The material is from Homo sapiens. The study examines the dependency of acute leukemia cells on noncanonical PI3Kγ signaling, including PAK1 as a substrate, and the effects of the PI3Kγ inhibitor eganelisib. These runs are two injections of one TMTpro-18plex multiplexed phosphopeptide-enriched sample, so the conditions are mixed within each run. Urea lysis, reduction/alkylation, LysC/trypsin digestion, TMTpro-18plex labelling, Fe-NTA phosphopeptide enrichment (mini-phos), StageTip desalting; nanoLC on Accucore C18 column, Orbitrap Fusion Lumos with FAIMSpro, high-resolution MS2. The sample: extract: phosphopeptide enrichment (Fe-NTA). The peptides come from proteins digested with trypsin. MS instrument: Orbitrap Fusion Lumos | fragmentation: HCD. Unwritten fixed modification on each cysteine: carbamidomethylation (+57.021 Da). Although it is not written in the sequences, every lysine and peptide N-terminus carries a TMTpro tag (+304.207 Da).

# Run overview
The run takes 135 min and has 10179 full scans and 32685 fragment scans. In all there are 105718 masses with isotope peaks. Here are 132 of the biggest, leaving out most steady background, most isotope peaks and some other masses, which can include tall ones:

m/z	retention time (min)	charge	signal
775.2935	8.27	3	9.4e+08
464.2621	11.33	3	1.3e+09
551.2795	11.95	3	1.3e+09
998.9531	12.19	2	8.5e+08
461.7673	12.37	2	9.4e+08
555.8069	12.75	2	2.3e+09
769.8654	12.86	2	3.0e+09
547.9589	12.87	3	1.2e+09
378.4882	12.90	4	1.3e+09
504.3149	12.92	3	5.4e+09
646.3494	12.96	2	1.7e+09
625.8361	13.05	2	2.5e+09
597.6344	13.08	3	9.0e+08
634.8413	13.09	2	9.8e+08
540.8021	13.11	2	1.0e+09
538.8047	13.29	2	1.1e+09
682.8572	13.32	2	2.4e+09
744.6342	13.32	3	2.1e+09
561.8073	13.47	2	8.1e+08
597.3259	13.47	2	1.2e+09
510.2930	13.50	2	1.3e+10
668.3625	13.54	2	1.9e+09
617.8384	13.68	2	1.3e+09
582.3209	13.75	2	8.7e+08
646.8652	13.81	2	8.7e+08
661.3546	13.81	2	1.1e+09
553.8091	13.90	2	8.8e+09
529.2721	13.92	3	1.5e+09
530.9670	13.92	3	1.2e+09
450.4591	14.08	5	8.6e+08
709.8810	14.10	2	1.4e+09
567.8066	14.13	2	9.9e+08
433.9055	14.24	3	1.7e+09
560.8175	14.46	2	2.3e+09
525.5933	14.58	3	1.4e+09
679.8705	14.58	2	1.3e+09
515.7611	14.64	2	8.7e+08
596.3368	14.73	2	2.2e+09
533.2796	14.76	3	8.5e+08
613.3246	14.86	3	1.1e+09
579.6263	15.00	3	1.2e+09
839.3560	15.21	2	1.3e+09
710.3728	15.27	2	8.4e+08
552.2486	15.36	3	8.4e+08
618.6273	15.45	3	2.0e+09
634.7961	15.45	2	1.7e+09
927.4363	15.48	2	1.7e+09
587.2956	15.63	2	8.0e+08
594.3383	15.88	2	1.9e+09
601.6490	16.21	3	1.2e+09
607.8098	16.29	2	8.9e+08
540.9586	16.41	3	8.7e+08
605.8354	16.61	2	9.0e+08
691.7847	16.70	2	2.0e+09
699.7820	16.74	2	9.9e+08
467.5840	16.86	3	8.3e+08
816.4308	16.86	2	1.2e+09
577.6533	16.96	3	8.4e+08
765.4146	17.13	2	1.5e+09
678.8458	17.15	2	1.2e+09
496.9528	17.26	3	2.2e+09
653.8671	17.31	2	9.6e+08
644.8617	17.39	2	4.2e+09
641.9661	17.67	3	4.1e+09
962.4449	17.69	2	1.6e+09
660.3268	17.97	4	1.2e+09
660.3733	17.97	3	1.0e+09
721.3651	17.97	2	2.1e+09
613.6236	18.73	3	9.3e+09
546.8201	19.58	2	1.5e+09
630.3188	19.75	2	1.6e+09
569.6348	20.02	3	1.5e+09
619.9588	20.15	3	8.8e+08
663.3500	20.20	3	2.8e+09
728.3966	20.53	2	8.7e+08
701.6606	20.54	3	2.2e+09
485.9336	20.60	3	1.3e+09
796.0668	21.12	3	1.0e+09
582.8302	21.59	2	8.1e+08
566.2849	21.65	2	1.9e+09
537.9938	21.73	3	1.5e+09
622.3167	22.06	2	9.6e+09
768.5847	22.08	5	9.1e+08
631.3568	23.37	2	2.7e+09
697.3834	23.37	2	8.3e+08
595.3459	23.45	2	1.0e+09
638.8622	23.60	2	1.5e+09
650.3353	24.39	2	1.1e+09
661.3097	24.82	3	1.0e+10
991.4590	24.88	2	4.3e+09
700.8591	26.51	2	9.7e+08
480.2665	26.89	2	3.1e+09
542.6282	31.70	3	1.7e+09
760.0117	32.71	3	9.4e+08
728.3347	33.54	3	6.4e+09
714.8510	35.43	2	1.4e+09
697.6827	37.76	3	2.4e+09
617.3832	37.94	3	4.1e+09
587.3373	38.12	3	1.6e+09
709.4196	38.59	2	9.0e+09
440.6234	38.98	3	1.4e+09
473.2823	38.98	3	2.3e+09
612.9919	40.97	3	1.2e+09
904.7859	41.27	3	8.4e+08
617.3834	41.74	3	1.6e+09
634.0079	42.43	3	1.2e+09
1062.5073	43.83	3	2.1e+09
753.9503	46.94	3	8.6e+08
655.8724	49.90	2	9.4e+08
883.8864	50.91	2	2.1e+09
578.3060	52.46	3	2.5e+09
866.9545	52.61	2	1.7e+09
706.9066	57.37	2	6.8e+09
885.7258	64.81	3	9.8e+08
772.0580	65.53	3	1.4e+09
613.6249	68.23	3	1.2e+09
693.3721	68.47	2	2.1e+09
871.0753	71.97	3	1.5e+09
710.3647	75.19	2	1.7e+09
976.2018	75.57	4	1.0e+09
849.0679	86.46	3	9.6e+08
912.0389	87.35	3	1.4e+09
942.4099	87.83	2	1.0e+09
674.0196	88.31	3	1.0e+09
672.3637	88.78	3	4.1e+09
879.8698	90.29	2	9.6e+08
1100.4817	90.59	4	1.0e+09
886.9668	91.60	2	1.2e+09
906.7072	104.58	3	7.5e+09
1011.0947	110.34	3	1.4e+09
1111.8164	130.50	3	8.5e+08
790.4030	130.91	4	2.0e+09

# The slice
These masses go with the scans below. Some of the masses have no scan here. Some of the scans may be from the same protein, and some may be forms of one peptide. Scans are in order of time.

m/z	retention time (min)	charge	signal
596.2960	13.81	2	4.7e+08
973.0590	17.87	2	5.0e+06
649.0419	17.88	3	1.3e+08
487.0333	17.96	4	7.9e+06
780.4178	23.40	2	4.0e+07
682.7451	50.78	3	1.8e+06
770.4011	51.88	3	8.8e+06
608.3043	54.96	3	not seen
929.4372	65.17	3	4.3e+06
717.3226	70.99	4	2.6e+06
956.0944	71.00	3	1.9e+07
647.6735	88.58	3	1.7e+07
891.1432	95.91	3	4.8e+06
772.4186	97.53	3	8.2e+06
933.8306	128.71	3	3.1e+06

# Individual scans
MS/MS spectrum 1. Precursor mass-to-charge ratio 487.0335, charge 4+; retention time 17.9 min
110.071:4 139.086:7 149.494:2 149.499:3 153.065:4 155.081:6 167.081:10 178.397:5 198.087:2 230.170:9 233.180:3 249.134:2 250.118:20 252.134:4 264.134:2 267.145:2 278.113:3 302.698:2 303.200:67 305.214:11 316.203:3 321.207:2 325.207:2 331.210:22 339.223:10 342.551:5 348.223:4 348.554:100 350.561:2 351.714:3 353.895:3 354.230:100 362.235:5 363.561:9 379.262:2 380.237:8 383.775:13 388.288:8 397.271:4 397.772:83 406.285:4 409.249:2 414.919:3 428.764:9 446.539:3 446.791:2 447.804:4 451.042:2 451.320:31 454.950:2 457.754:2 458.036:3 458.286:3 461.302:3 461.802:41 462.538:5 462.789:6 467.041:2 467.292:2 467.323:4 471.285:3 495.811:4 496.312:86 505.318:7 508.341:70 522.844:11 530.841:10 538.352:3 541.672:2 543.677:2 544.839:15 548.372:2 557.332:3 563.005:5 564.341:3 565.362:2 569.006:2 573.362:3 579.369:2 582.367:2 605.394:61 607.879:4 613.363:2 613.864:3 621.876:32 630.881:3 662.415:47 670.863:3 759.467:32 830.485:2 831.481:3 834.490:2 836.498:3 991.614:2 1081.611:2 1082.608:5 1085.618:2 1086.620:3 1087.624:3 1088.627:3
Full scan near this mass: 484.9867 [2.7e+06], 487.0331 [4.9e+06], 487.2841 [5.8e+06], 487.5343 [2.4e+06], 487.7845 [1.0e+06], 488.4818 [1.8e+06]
Best candidate: GKQS[Phospho]PPGPGK [0.99]
Annotated peaks:
496.312,b4-H3PO4 2+
397.772,b2 2+
508.341,y2
303.200,y3 2+
605.394,y3
662.415,y4
461.802,b3 2+
621.876,b7-H3PO4 2+
759.467,y5
451.320,y1
544.839,b5-H3PO4 2+
305.214,tag ion
428.764,y6 2+
380.237,y5 2+
462.789,prec-H3PO4 4+ isotope
155.081,internal PG
362.235,b1
462.538,prec-H3PO4 4+
252.134,internal PPG
670.863,b7 2+
991.614,b4-H3PO4

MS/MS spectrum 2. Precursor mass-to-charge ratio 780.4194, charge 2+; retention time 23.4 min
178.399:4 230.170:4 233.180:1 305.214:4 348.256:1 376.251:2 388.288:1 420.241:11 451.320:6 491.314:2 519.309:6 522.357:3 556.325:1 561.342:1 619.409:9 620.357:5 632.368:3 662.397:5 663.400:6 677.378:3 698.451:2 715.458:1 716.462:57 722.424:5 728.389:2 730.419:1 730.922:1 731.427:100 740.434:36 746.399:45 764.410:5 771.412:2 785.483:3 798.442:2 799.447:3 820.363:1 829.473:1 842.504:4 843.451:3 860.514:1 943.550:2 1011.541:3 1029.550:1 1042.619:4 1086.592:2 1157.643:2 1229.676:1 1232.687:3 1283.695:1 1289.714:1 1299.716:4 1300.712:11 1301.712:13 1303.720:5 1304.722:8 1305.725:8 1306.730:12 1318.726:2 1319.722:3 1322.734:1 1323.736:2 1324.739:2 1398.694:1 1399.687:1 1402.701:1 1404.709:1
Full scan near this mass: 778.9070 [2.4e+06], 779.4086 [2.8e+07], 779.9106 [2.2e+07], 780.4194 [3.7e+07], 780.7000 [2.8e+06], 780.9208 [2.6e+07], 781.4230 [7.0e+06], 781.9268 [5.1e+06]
Best candidate: DVTGS[Phospho]PPAK [0.99]
Annotated peaks:
731.427,prec-H3PO4 2+
716.462,y4
746.399,b5-H3PO4
420.241,b1
619.409,y3
451.320,y1
519.309,b2
620.357,b3
842.504,y6-H3PO4
1042.619,y8-H3PO4
305.214,tag ion
677.378,b4
785.483,y5-H3PO4
843.451,b6-H3PO4
522.357,y2
1011.541,b8-H3PO4
943.550,y7-H3PO4
771.412,prec-H2O 2+
698.451,y4-H2O
491.314,a2

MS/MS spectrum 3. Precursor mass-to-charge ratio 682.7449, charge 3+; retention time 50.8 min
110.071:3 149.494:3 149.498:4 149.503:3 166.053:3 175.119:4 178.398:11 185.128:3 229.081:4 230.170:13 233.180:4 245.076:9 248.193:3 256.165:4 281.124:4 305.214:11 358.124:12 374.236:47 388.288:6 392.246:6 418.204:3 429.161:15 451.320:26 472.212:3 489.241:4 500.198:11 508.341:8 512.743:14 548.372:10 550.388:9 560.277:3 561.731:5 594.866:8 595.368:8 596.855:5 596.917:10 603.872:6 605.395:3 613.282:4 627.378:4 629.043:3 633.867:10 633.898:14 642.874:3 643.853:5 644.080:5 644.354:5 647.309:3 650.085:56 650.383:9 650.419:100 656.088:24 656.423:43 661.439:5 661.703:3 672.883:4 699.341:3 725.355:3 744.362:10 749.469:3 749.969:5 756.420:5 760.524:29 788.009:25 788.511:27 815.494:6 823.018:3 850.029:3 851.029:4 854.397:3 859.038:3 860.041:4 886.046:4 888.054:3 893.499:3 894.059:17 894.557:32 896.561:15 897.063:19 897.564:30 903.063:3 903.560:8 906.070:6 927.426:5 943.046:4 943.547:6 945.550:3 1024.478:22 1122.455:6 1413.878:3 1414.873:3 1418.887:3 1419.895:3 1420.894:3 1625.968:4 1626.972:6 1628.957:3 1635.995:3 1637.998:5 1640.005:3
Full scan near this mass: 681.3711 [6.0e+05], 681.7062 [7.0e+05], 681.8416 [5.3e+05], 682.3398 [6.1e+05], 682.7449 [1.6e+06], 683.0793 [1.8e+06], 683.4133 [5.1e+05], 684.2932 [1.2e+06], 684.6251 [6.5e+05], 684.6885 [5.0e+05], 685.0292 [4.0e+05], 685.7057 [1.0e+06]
Best candidate: S[Phospho]PGVEKPIVK [0.99]
Annotated peaks:
650.419,prec-H3PO4 3+ isotope
650.085,prec-H3PO4 3+
760.524,y4
788.511,y9 2+ isotope
451.320,y1
788.009,y9 2+
305.214,tag ion
596.917,y5 2+
550.388,y2
595.368,b6-H3PO4 2+ isotope
594.866,b6-H3PO4 2+
815.494,internal PGVEK
644.354,b6 2+ isotope
643.853,b6 2+
756.420,b5-H3PO4
749.969,b9-H3PO4 2+ isotope
661.439,y6 2+
627.378,b4-H3PO4
472.212,b1
725.355,b4
749.469,b9-H3PO4 2+
854.397,b5

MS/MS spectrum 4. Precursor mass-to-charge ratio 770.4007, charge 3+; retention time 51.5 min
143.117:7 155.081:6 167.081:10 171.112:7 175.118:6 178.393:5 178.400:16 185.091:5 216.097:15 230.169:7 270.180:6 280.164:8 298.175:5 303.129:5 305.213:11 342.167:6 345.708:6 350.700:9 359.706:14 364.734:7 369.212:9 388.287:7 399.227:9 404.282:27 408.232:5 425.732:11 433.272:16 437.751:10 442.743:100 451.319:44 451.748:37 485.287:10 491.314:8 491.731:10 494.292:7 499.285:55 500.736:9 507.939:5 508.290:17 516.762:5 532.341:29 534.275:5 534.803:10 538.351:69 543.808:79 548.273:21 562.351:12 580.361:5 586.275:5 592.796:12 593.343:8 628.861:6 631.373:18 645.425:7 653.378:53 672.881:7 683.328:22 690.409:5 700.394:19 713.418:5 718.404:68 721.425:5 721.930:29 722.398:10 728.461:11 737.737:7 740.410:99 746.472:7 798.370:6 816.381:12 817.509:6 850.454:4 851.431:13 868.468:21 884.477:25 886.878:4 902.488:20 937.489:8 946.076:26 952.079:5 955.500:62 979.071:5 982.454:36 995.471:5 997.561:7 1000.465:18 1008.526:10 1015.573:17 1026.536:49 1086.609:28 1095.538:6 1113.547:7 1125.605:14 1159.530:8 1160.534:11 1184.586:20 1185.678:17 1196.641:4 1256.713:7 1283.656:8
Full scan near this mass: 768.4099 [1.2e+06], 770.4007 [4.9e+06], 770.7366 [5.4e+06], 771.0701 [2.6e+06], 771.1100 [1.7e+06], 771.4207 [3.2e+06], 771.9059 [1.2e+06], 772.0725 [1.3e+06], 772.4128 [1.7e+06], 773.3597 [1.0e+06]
Best candidate: VSAS[Phospho]SPSLAVASQSDSK [0.70]; alternatively VSASS[Phospho]PSLAVASQSDSK [0.30]
These differ only in where the modification sits.
Annotated peaks (first sequence):
740.410,y4
538.351,y2
718.404,b5-H3PO4
955.500,y6
653.378,y3
1026.536,y7
451.319,y1
982.454,b7-H2O
1086.609,b9-H3PO4
404.282,b1
868.468,y5
1184.586,b9
902.488,b7-H3PO4
631.373,b4-H3PO4
1000.465,b7
1015.573,b8-H3PO4
1185.678,b10-H3PO4
216.097,internal SQ
1125.605,y8
816.381,b5
562.351,b3
425.732,y5-H2O 2+
305.213,tag ion
1008.526,y7-H2O
167.081,internal SP-H2O
722.398,y4-H2O
369.212,internal PSLA
937.489,y6-H2O
491.314,b2
1283.656,b10
280.164,internal PSL-H2O
171.112,internal AV
1256.713,b11-H3PO4
737.737,prec-H3PO4 3+
1113.547,b8
143.117,internal AV-CO
798.370,b5-H2O
1095.538,b8-H2O
298.175,internal PSL
303.129,internal SQS
185.091,internal SP
1196.641,y9
850.454,y5-H2O

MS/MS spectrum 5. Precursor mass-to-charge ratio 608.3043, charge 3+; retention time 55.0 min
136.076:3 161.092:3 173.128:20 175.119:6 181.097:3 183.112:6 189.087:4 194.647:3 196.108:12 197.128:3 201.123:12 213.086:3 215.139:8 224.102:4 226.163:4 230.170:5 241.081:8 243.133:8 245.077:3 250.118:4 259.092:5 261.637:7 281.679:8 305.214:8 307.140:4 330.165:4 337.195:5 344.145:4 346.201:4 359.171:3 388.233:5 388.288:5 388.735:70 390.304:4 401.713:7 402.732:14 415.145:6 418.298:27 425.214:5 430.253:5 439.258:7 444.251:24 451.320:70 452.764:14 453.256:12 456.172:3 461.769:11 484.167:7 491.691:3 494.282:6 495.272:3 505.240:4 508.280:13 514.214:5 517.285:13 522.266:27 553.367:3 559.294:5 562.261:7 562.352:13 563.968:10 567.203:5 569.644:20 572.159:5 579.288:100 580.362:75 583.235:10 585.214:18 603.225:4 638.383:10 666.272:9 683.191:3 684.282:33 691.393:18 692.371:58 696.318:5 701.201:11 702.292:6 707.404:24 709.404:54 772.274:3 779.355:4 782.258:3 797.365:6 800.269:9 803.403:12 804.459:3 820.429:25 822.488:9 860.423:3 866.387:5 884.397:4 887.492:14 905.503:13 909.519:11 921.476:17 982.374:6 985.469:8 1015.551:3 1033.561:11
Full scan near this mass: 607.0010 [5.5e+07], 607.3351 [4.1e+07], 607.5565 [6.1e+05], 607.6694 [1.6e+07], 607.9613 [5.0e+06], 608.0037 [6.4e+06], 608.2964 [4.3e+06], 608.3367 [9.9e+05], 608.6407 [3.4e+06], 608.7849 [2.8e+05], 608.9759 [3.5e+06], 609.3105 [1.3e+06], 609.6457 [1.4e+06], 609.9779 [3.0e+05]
Best candidate: LYGS[Phospho]PTQIGPSYR [0.99]
Annotated peaks:
579.288,y5
692.371,y6
522.266,y4
418.298,b1
820.429,y7
707.404,b4-H3PO4
921.476,y8
905.503,b6-H3PO4
803.403,y7-NH3
1033.561,b7-H3PO4
638.383,b3
305.214,tag ion
985.469,b6-H2O
401.713,y7-H2O 2+
261.637,y4 2+
562.261,y5-NH3
175.119,y1
425.214,y3
390.304,a1
505.240,y4-NH3
136.076,Y immonium
804.459,b5-H3PO4
553.367,a2

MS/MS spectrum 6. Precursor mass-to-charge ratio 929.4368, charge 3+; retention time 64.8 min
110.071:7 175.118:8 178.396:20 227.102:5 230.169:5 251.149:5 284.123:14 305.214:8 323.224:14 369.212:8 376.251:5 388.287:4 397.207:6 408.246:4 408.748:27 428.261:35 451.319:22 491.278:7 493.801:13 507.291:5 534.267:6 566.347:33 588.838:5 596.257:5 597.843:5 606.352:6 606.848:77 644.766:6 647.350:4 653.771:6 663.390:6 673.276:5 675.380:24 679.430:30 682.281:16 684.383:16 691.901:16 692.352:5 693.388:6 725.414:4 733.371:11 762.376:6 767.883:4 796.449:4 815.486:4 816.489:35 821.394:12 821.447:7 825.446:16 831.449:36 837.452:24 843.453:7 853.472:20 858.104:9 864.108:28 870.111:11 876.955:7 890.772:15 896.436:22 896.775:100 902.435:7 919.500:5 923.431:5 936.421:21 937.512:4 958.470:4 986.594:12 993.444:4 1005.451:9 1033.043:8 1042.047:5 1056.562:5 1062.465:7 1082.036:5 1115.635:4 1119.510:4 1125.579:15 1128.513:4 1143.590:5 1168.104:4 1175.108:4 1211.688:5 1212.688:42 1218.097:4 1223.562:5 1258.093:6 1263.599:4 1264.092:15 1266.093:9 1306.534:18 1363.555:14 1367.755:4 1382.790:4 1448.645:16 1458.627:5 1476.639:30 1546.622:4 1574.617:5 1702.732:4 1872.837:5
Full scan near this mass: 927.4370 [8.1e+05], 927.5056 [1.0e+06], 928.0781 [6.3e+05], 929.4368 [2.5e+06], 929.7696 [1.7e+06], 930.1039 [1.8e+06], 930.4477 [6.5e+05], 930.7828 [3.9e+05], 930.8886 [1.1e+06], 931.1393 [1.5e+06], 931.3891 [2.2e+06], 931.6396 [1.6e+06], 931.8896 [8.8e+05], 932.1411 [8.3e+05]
Best candidate: GEGGSEDGS[Phospho]EDGLPEGIHLDK [0.99]
Annotated peaks:
896.775,prec-H3PO4 3+
606.848,y8 2+
1212.688,y8
816.489,y4
566.347,y2
679.430,y3
1476.639,b13-H3PO4
408.748,y4 2+
451.319,y1
936.421,b7
1306.534,b11-H3PO4
691.901,y10 2+
1363.555,b12-H3PO4
284.123,internal PEG
493.801,y6 2+
821.394,b6
986.594,y6
1005.451,b18-H3PO4 2+
305.214,tag ion
491.278,b2
876.955,y14-H3PO4 2+
110.071,H immonium
1062.465,b9-H3PO4
534.267,internal PEGIH
663.390,y9 2+
397.207,internal GLPE
1574.617,b13
692.352,b5
597.843,y8-H2O 2+
251.149,internal IH
923.431,prec-H2O 3+
227.102,internal PE
1872.837,b17-H3PO4
1702.732,b15-H3PO4
993.444,b8
647.350,internal PEGIHL
1382.790,y10
1119.510,b20-H3PO4 2+
1546.622,a13
1115.635,y7

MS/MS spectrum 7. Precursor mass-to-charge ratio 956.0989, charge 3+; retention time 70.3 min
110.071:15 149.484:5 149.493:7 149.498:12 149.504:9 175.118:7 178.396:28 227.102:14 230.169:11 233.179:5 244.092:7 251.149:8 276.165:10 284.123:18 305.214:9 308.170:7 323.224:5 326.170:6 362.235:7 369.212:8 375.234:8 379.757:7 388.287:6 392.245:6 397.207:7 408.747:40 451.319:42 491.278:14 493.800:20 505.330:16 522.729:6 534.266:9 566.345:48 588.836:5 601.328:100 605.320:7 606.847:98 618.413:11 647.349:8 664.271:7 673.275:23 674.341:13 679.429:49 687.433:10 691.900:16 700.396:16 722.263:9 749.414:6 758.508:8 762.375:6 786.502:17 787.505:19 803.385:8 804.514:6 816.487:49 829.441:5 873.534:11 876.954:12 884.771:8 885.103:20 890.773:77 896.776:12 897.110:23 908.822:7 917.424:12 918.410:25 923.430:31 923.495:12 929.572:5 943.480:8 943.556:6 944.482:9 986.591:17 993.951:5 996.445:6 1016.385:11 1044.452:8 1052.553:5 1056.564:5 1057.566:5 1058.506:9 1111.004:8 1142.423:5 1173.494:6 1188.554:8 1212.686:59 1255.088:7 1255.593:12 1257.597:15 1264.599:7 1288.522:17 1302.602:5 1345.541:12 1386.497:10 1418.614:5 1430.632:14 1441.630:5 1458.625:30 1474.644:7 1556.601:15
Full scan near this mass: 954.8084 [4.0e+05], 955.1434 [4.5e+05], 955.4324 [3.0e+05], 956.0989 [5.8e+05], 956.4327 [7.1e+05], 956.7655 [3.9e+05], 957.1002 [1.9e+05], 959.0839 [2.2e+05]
Against scan 6, the neutral mass is about 79.99 Da heavier. The peaks in common include scan 6's y3, y4, y4 2+, y6, y6 2+, y8, y8 2+ and y10 2+. Moved by the same mass: that scan's b7 to 1016.385.
Best candidate: GEGGS[Phospho]EDGS[Phospho]EDGLPEGIHLDK [0.99]
Annotated peaks:
606.847,y8 2+
1212.686,y8
679.429,y3
816.487,y4
566.345,y2
451.319,y1
408.747,y4 2+
923.430,prec-H3PO4 3+
918.410,b7-H3PO4
493.800,y6 2+
284.123,internal PEG
986.591,y6
691.900,y10 2+
1556.601,b13-H3PO4
110.071,H immonium
227.102,internal PE
491.278,b2
674.341,b5-H3PO4
876.954,y14-H3PO4 2+
917.424,y14-NH3 2+
1016.385,b7
1386.497,b11-H3PO4
305.214,tag ion
534.266,internal PEGIH
1111.004,y18-H3PO4 2+
647.349,internal PEGIHL
251.149,internal IH
803.385,b6-H3PO4
308.170,internal GIH
605.320,b4
397.207,internal GLPE
362.235,b1
244.092,internal EGG
749.414,y11 2+
929.572,y5
1142.423,b9-H3PO4

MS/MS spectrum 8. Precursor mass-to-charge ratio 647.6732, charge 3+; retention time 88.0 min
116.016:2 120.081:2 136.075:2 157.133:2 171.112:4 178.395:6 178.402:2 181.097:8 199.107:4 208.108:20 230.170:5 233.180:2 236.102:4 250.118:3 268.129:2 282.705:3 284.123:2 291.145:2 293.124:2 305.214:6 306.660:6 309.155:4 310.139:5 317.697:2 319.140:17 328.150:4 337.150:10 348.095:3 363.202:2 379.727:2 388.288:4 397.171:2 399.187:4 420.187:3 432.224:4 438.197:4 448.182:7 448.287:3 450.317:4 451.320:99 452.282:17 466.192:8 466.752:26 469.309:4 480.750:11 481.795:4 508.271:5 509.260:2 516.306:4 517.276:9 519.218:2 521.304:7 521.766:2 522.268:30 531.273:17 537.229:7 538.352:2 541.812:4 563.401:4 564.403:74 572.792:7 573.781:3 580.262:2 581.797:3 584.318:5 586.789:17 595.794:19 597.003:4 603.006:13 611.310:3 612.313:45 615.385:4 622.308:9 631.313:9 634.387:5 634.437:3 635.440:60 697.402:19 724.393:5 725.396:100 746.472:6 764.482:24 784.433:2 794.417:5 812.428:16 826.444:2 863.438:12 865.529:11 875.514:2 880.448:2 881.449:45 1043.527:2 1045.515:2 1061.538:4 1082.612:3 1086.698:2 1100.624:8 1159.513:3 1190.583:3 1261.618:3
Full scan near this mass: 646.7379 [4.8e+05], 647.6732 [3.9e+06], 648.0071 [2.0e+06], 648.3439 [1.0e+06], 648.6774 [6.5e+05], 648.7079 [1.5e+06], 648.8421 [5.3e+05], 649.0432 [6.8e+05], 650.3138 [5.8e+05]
Best candidate: FCLSS[Phospho]PTEALK [0.99]
Annotated peaks:
725.396,b3
451.320,y1
564.403,y2
635.440,y3
881.449,b5-H3PO4
612.313,b2
764.482,y4
697.402,a3
452.282,b1
812.428,b4
865.529,y5
181.097,internal PT-H2O
746.472,y4-H2O
305.214,tag ion
794.417,b4-H2O
584.318,a2
310.139,internal PTE-H2O
481.795,y6 2+
171.112,internal PT-CO
399.187,internal PTEA
199.107,internal PT
516.306,y7-H3PO4 2+
328.150,internal PTE
282.705,y2 2+
1159.513,b7-H2O
120.081,F immonium
784.433,a4

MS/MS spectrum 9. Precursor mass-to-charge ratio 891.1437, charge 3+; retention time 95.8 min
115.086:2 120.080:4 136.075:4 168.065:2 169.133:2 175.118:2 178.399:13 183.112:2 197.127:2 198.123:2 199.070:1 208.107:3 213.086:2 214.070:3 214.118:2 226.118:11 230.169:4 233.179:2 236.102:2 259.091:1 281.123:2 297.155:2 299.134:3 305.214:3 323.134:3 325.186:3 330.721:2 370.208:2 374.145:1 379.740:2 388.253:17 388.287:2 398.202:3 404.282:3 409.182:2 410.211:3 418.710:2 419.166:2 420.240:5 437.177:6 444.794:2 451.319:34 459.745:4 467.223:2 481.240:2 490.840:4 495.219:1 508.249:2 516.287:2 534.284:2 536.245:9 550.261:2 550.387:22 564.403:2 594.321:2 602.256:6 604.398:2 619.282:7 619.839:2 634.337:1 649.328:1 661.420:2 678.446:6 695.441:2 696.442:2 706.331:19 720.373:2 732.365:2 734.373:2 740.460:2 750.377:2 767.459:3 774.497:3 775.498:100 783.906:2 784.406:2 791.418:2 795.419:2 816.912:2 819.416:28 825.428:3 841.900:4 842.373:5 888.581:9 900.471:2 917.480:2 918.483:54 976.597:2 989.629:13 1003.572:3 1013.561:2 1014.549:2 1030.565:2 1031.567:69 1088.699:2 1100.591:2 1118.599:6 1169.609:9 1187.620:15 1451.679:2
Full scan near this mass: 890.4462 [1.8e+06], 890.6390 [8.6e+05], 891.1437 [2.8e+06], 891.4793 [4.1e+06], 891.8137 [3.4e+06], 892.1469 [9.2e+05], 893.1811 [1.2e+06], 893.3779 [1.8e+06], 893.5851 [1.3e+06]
Best candidate: DNGDLVLSS[Phospho]PSNVTLPQVK [0.95]
Annotated peaks:
775.498,y4
1031.567,b7
918.483,b6
451.319,y1
819.416,b5
550.387,y2
706.331,b4
388.253,y4 2+
1187.620,b9-H3PO4
989.629,y6
226.118,internal PQ
888.581,y5
1118.599,b8
678.446,y3
420.240,b1
398.202,internal PSNV
305.214,tag ion
325.186,internal PQV
299.134,internal PSN
1003.572,a7
379.740,y4-NH3 2+
1088.699,y7
661.420,y3-NH3
1014.549,b7-NH3
281.123,internal PSN-H2O
1100.591,b8-H2O
198.123,internal PQ-CO
214.118,internal NV
791.418,a5
900.471,b6-H2O
534.284,b2
1451.679,b11-H2O
1013.561,b7-H2O
444.794,y5 2+

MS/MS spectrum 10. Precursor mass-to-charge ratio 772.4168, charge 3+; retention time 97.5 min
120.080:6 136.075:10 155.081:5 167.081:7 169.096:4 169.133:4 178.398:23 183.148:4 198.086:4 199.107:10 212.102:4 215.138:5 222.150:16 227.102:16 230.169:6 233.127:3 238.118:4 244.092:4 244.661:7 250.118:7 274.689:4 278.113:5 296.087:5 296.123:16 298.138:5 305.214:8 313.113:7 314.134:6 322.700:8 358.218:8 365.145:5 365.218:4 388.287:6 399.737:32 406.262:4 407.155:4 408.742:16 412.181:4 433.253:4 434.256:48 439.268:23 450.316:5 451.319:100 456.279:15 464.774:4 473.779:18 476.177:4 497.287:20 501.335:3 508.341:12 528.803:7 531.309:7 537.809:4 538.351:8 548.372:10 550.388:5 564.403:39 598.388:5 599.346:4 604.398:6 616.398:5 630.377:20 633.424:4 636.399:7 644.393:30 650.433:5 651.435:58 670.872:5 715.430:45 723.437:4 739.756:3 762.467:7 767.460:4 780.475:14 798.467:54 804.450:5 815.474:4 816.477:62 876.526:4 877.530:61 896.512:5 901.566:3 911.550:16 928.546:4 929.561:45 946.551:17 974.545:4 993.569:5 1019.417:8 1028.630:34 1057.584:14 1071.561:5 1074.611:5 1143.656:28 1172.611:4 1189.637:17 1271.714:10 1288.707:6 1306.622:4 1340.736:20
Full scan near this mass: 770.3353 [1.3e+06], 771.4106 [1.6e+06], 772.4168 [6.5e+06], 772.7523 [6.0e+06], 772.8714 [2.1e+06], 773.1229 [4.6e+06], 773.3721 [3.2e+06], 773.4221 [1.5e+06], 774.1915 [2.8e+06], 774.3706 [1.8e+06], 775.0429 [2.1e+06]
Best candidate: EPLATLVDQS[Phospho]PESLK [0.99]
Annotated peaks:
451.319,y1
816.477,b5
877.530,y5
651.435,y3
798.467,b5-H2O
434.256,b1
929.561,b6
715.430,b4
564.403,y2
1028.630,b7
644.393,b3
1143.656,b8
439.268,y5 2+
1340.736,b10-H3PO4
473.779,y6-H3PO4 2+
946.551,y6-H3PO4
1189.637,y8-H3PO4
911.550,b6-H2O
296.123,internal PES-H2O
227.102,internal PE
780.475,y4
199.107,internal PE-CO
1271.714,b9
305.214,tag ion
531.309,b2
762.467,y4-H2O
314.134,internal PES
1288.707,y9-H3PO4
616.398,a3
1074.611,y7-H3PO4
215.138,internal TL
633.424,y3-H2O
244.092,internal DQ
406.262,a1
537.809,y7-H3PO4 2+
901.566,a6
739.756,prec-H3PO4 3+

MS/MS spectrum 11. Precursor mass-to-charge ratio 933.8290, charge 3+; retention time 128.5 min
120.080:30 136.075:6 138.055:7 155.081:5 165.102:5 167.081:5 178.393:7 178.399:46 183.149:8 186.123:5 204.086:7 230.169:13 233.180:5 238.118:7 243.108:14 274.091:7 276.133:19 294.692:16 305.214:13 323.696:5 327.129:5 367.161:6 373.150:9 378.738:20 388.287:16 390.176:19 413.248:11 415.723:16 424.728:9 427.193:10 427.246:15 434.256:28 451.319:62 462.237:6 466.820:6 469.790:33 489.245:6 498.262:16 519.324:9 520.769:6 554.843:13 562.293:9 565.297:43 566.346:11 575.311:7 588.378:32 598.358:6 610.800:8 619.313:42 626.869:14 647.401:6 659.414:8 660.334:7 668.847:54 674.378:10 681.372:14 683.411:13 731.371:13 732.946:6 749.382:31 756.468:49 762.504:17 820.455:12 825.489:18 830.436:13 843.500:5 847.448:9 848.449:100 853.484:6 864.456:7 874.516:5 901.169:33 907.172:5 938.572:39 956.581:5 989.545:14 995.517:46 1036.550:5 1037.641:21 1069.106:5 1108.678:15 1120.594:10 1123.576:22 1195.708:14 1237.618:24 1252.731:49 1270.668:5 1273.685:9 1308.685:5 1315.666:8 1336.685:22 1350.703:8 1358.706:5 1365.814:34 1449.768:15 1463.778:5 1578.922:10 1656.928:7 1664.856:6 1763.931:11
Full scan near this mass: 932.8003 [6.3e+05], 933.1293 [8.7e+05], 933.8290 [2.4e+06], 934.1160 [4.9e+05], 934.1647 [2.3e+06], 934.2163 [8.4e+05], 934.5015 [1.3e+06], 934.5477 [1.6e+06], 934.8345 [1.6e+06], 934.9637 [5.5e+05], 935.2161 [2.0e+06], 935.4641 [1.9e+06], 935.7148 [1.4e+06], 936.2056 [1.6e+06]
Best candidate: EMPSVFQNVLGSAVLS[Phospho]PAHK [0.99]
Annotated peaks:
848.449,b5
451.319,y1
1252.731,y10-H3PO4
756.468,y4
995.517,b6
565.297,b2
938.572,y6-H3PO4
1365.814,y11-H3PO4
901.169,prec-H3PO4 3+
469.790,y6-H3PO4 2+
588.378,y2
749.382,b4
120.080,F immonium
434.256,b1
1237.618,b8
1123.576,b7
1336.685,b9
1037.641,y7-H3PO4
378.738,y4 2+
276.133,internal FQ
390.176,internal FQN
825.489,y5-H3PO4
294.692,y2 2+
1108.678,y8-H3PO4
1449.768,b10
626.869,y10-H3PO4 2+
1195.708,y9-H3PO4
243.108,internal QN
830.436,b5-H2O
305.214,tag ion
731.371,b4-H2O
554.843,y8-H3PO4 2+
683.411,y11-H3PO4 2+
820.455,a5
1763.931,b14
413.248,y5-H3PO4 2+
1578.922,y13-H3PO4
519.324,y7-H3PO4 2+
659.414,y3
1350.703,y10
489.245,internal VFQN
732.946,y12-H3PO4 2+
1664.856,b13
462.237,y5 2+
598.358,y9-H3PO4 2+
1069.106,y18-H3PO4 2+
1308.685,a9
1036.550,y6

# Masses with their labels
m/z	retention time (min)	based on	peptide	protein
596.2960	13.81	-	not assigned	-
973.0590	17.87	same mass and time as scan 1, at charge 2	GKQS[Phospho]PPGPGK	ZNF217
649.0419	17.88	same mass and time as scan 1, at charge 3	GKQS[Phospho]PPGPGK	ZNF217
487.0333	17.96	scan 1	GKQS[Phospho]PPGPGK	ZNF217
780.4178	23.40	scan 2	DVTGS[Phospho]PPAK	ZNF217
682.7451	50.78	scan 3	S[Phospho]PGVEKPIVK	ASXL2
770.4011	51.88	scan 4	VSAS[Phospho]SPSLAVASQSDSK (site uncertain)	NR3C1
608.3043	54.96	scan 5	LYGS[Phospho]PTQIGPSYR	ASXL2
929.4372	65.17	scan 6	GEGGSEDGS[Phospho]EDGLPEGIHLDK	ZNF217
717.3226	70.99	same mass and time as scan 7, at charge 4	GEGGS[Phospho]EDGS[Phospho]EDGLPEGIHLDK	ZNF217
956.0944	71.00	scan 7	GEGGS[Phospho]EDGS[Phospho]EDGLPEGIHLDK	ZNF217
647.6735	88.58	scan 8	FCLSS[Phospho]PTEALK	ASXL2
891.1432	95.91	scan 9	DNGDLVLSS[Phospho]PSNVTLPQVK	NR3C1
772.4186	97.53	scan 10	EPLATLVDQS[Phospho]PESLK	ASXL2
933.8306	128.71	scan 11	EMPSVFQNVLGSAVLS[Phospho]PAHK	ZNF217

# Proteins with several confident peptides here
- Scans 1, 2, 6, 7 and 11: 4 peptides of Zinc finger protein 217 (ZNF217, O75362). These scans cover residues 437-457, 566-574, 578-597 and 792-801 of its 1048 residues.
- Scans 3, 5, 8 and 10: 4 peptides of Putative Polycomb group protein ASXL2 (ASXL2, Q76L83). These scans cover residues 530-539, 553-567, 1150-1160 and 1316-1328 of its 1435 residues.
- Scans 4 and 9: 2 peptides of Glucocorticoid receptor (NR3C1, P04150). These scans cover residues 41-57 and 259-277 of its 777 residues.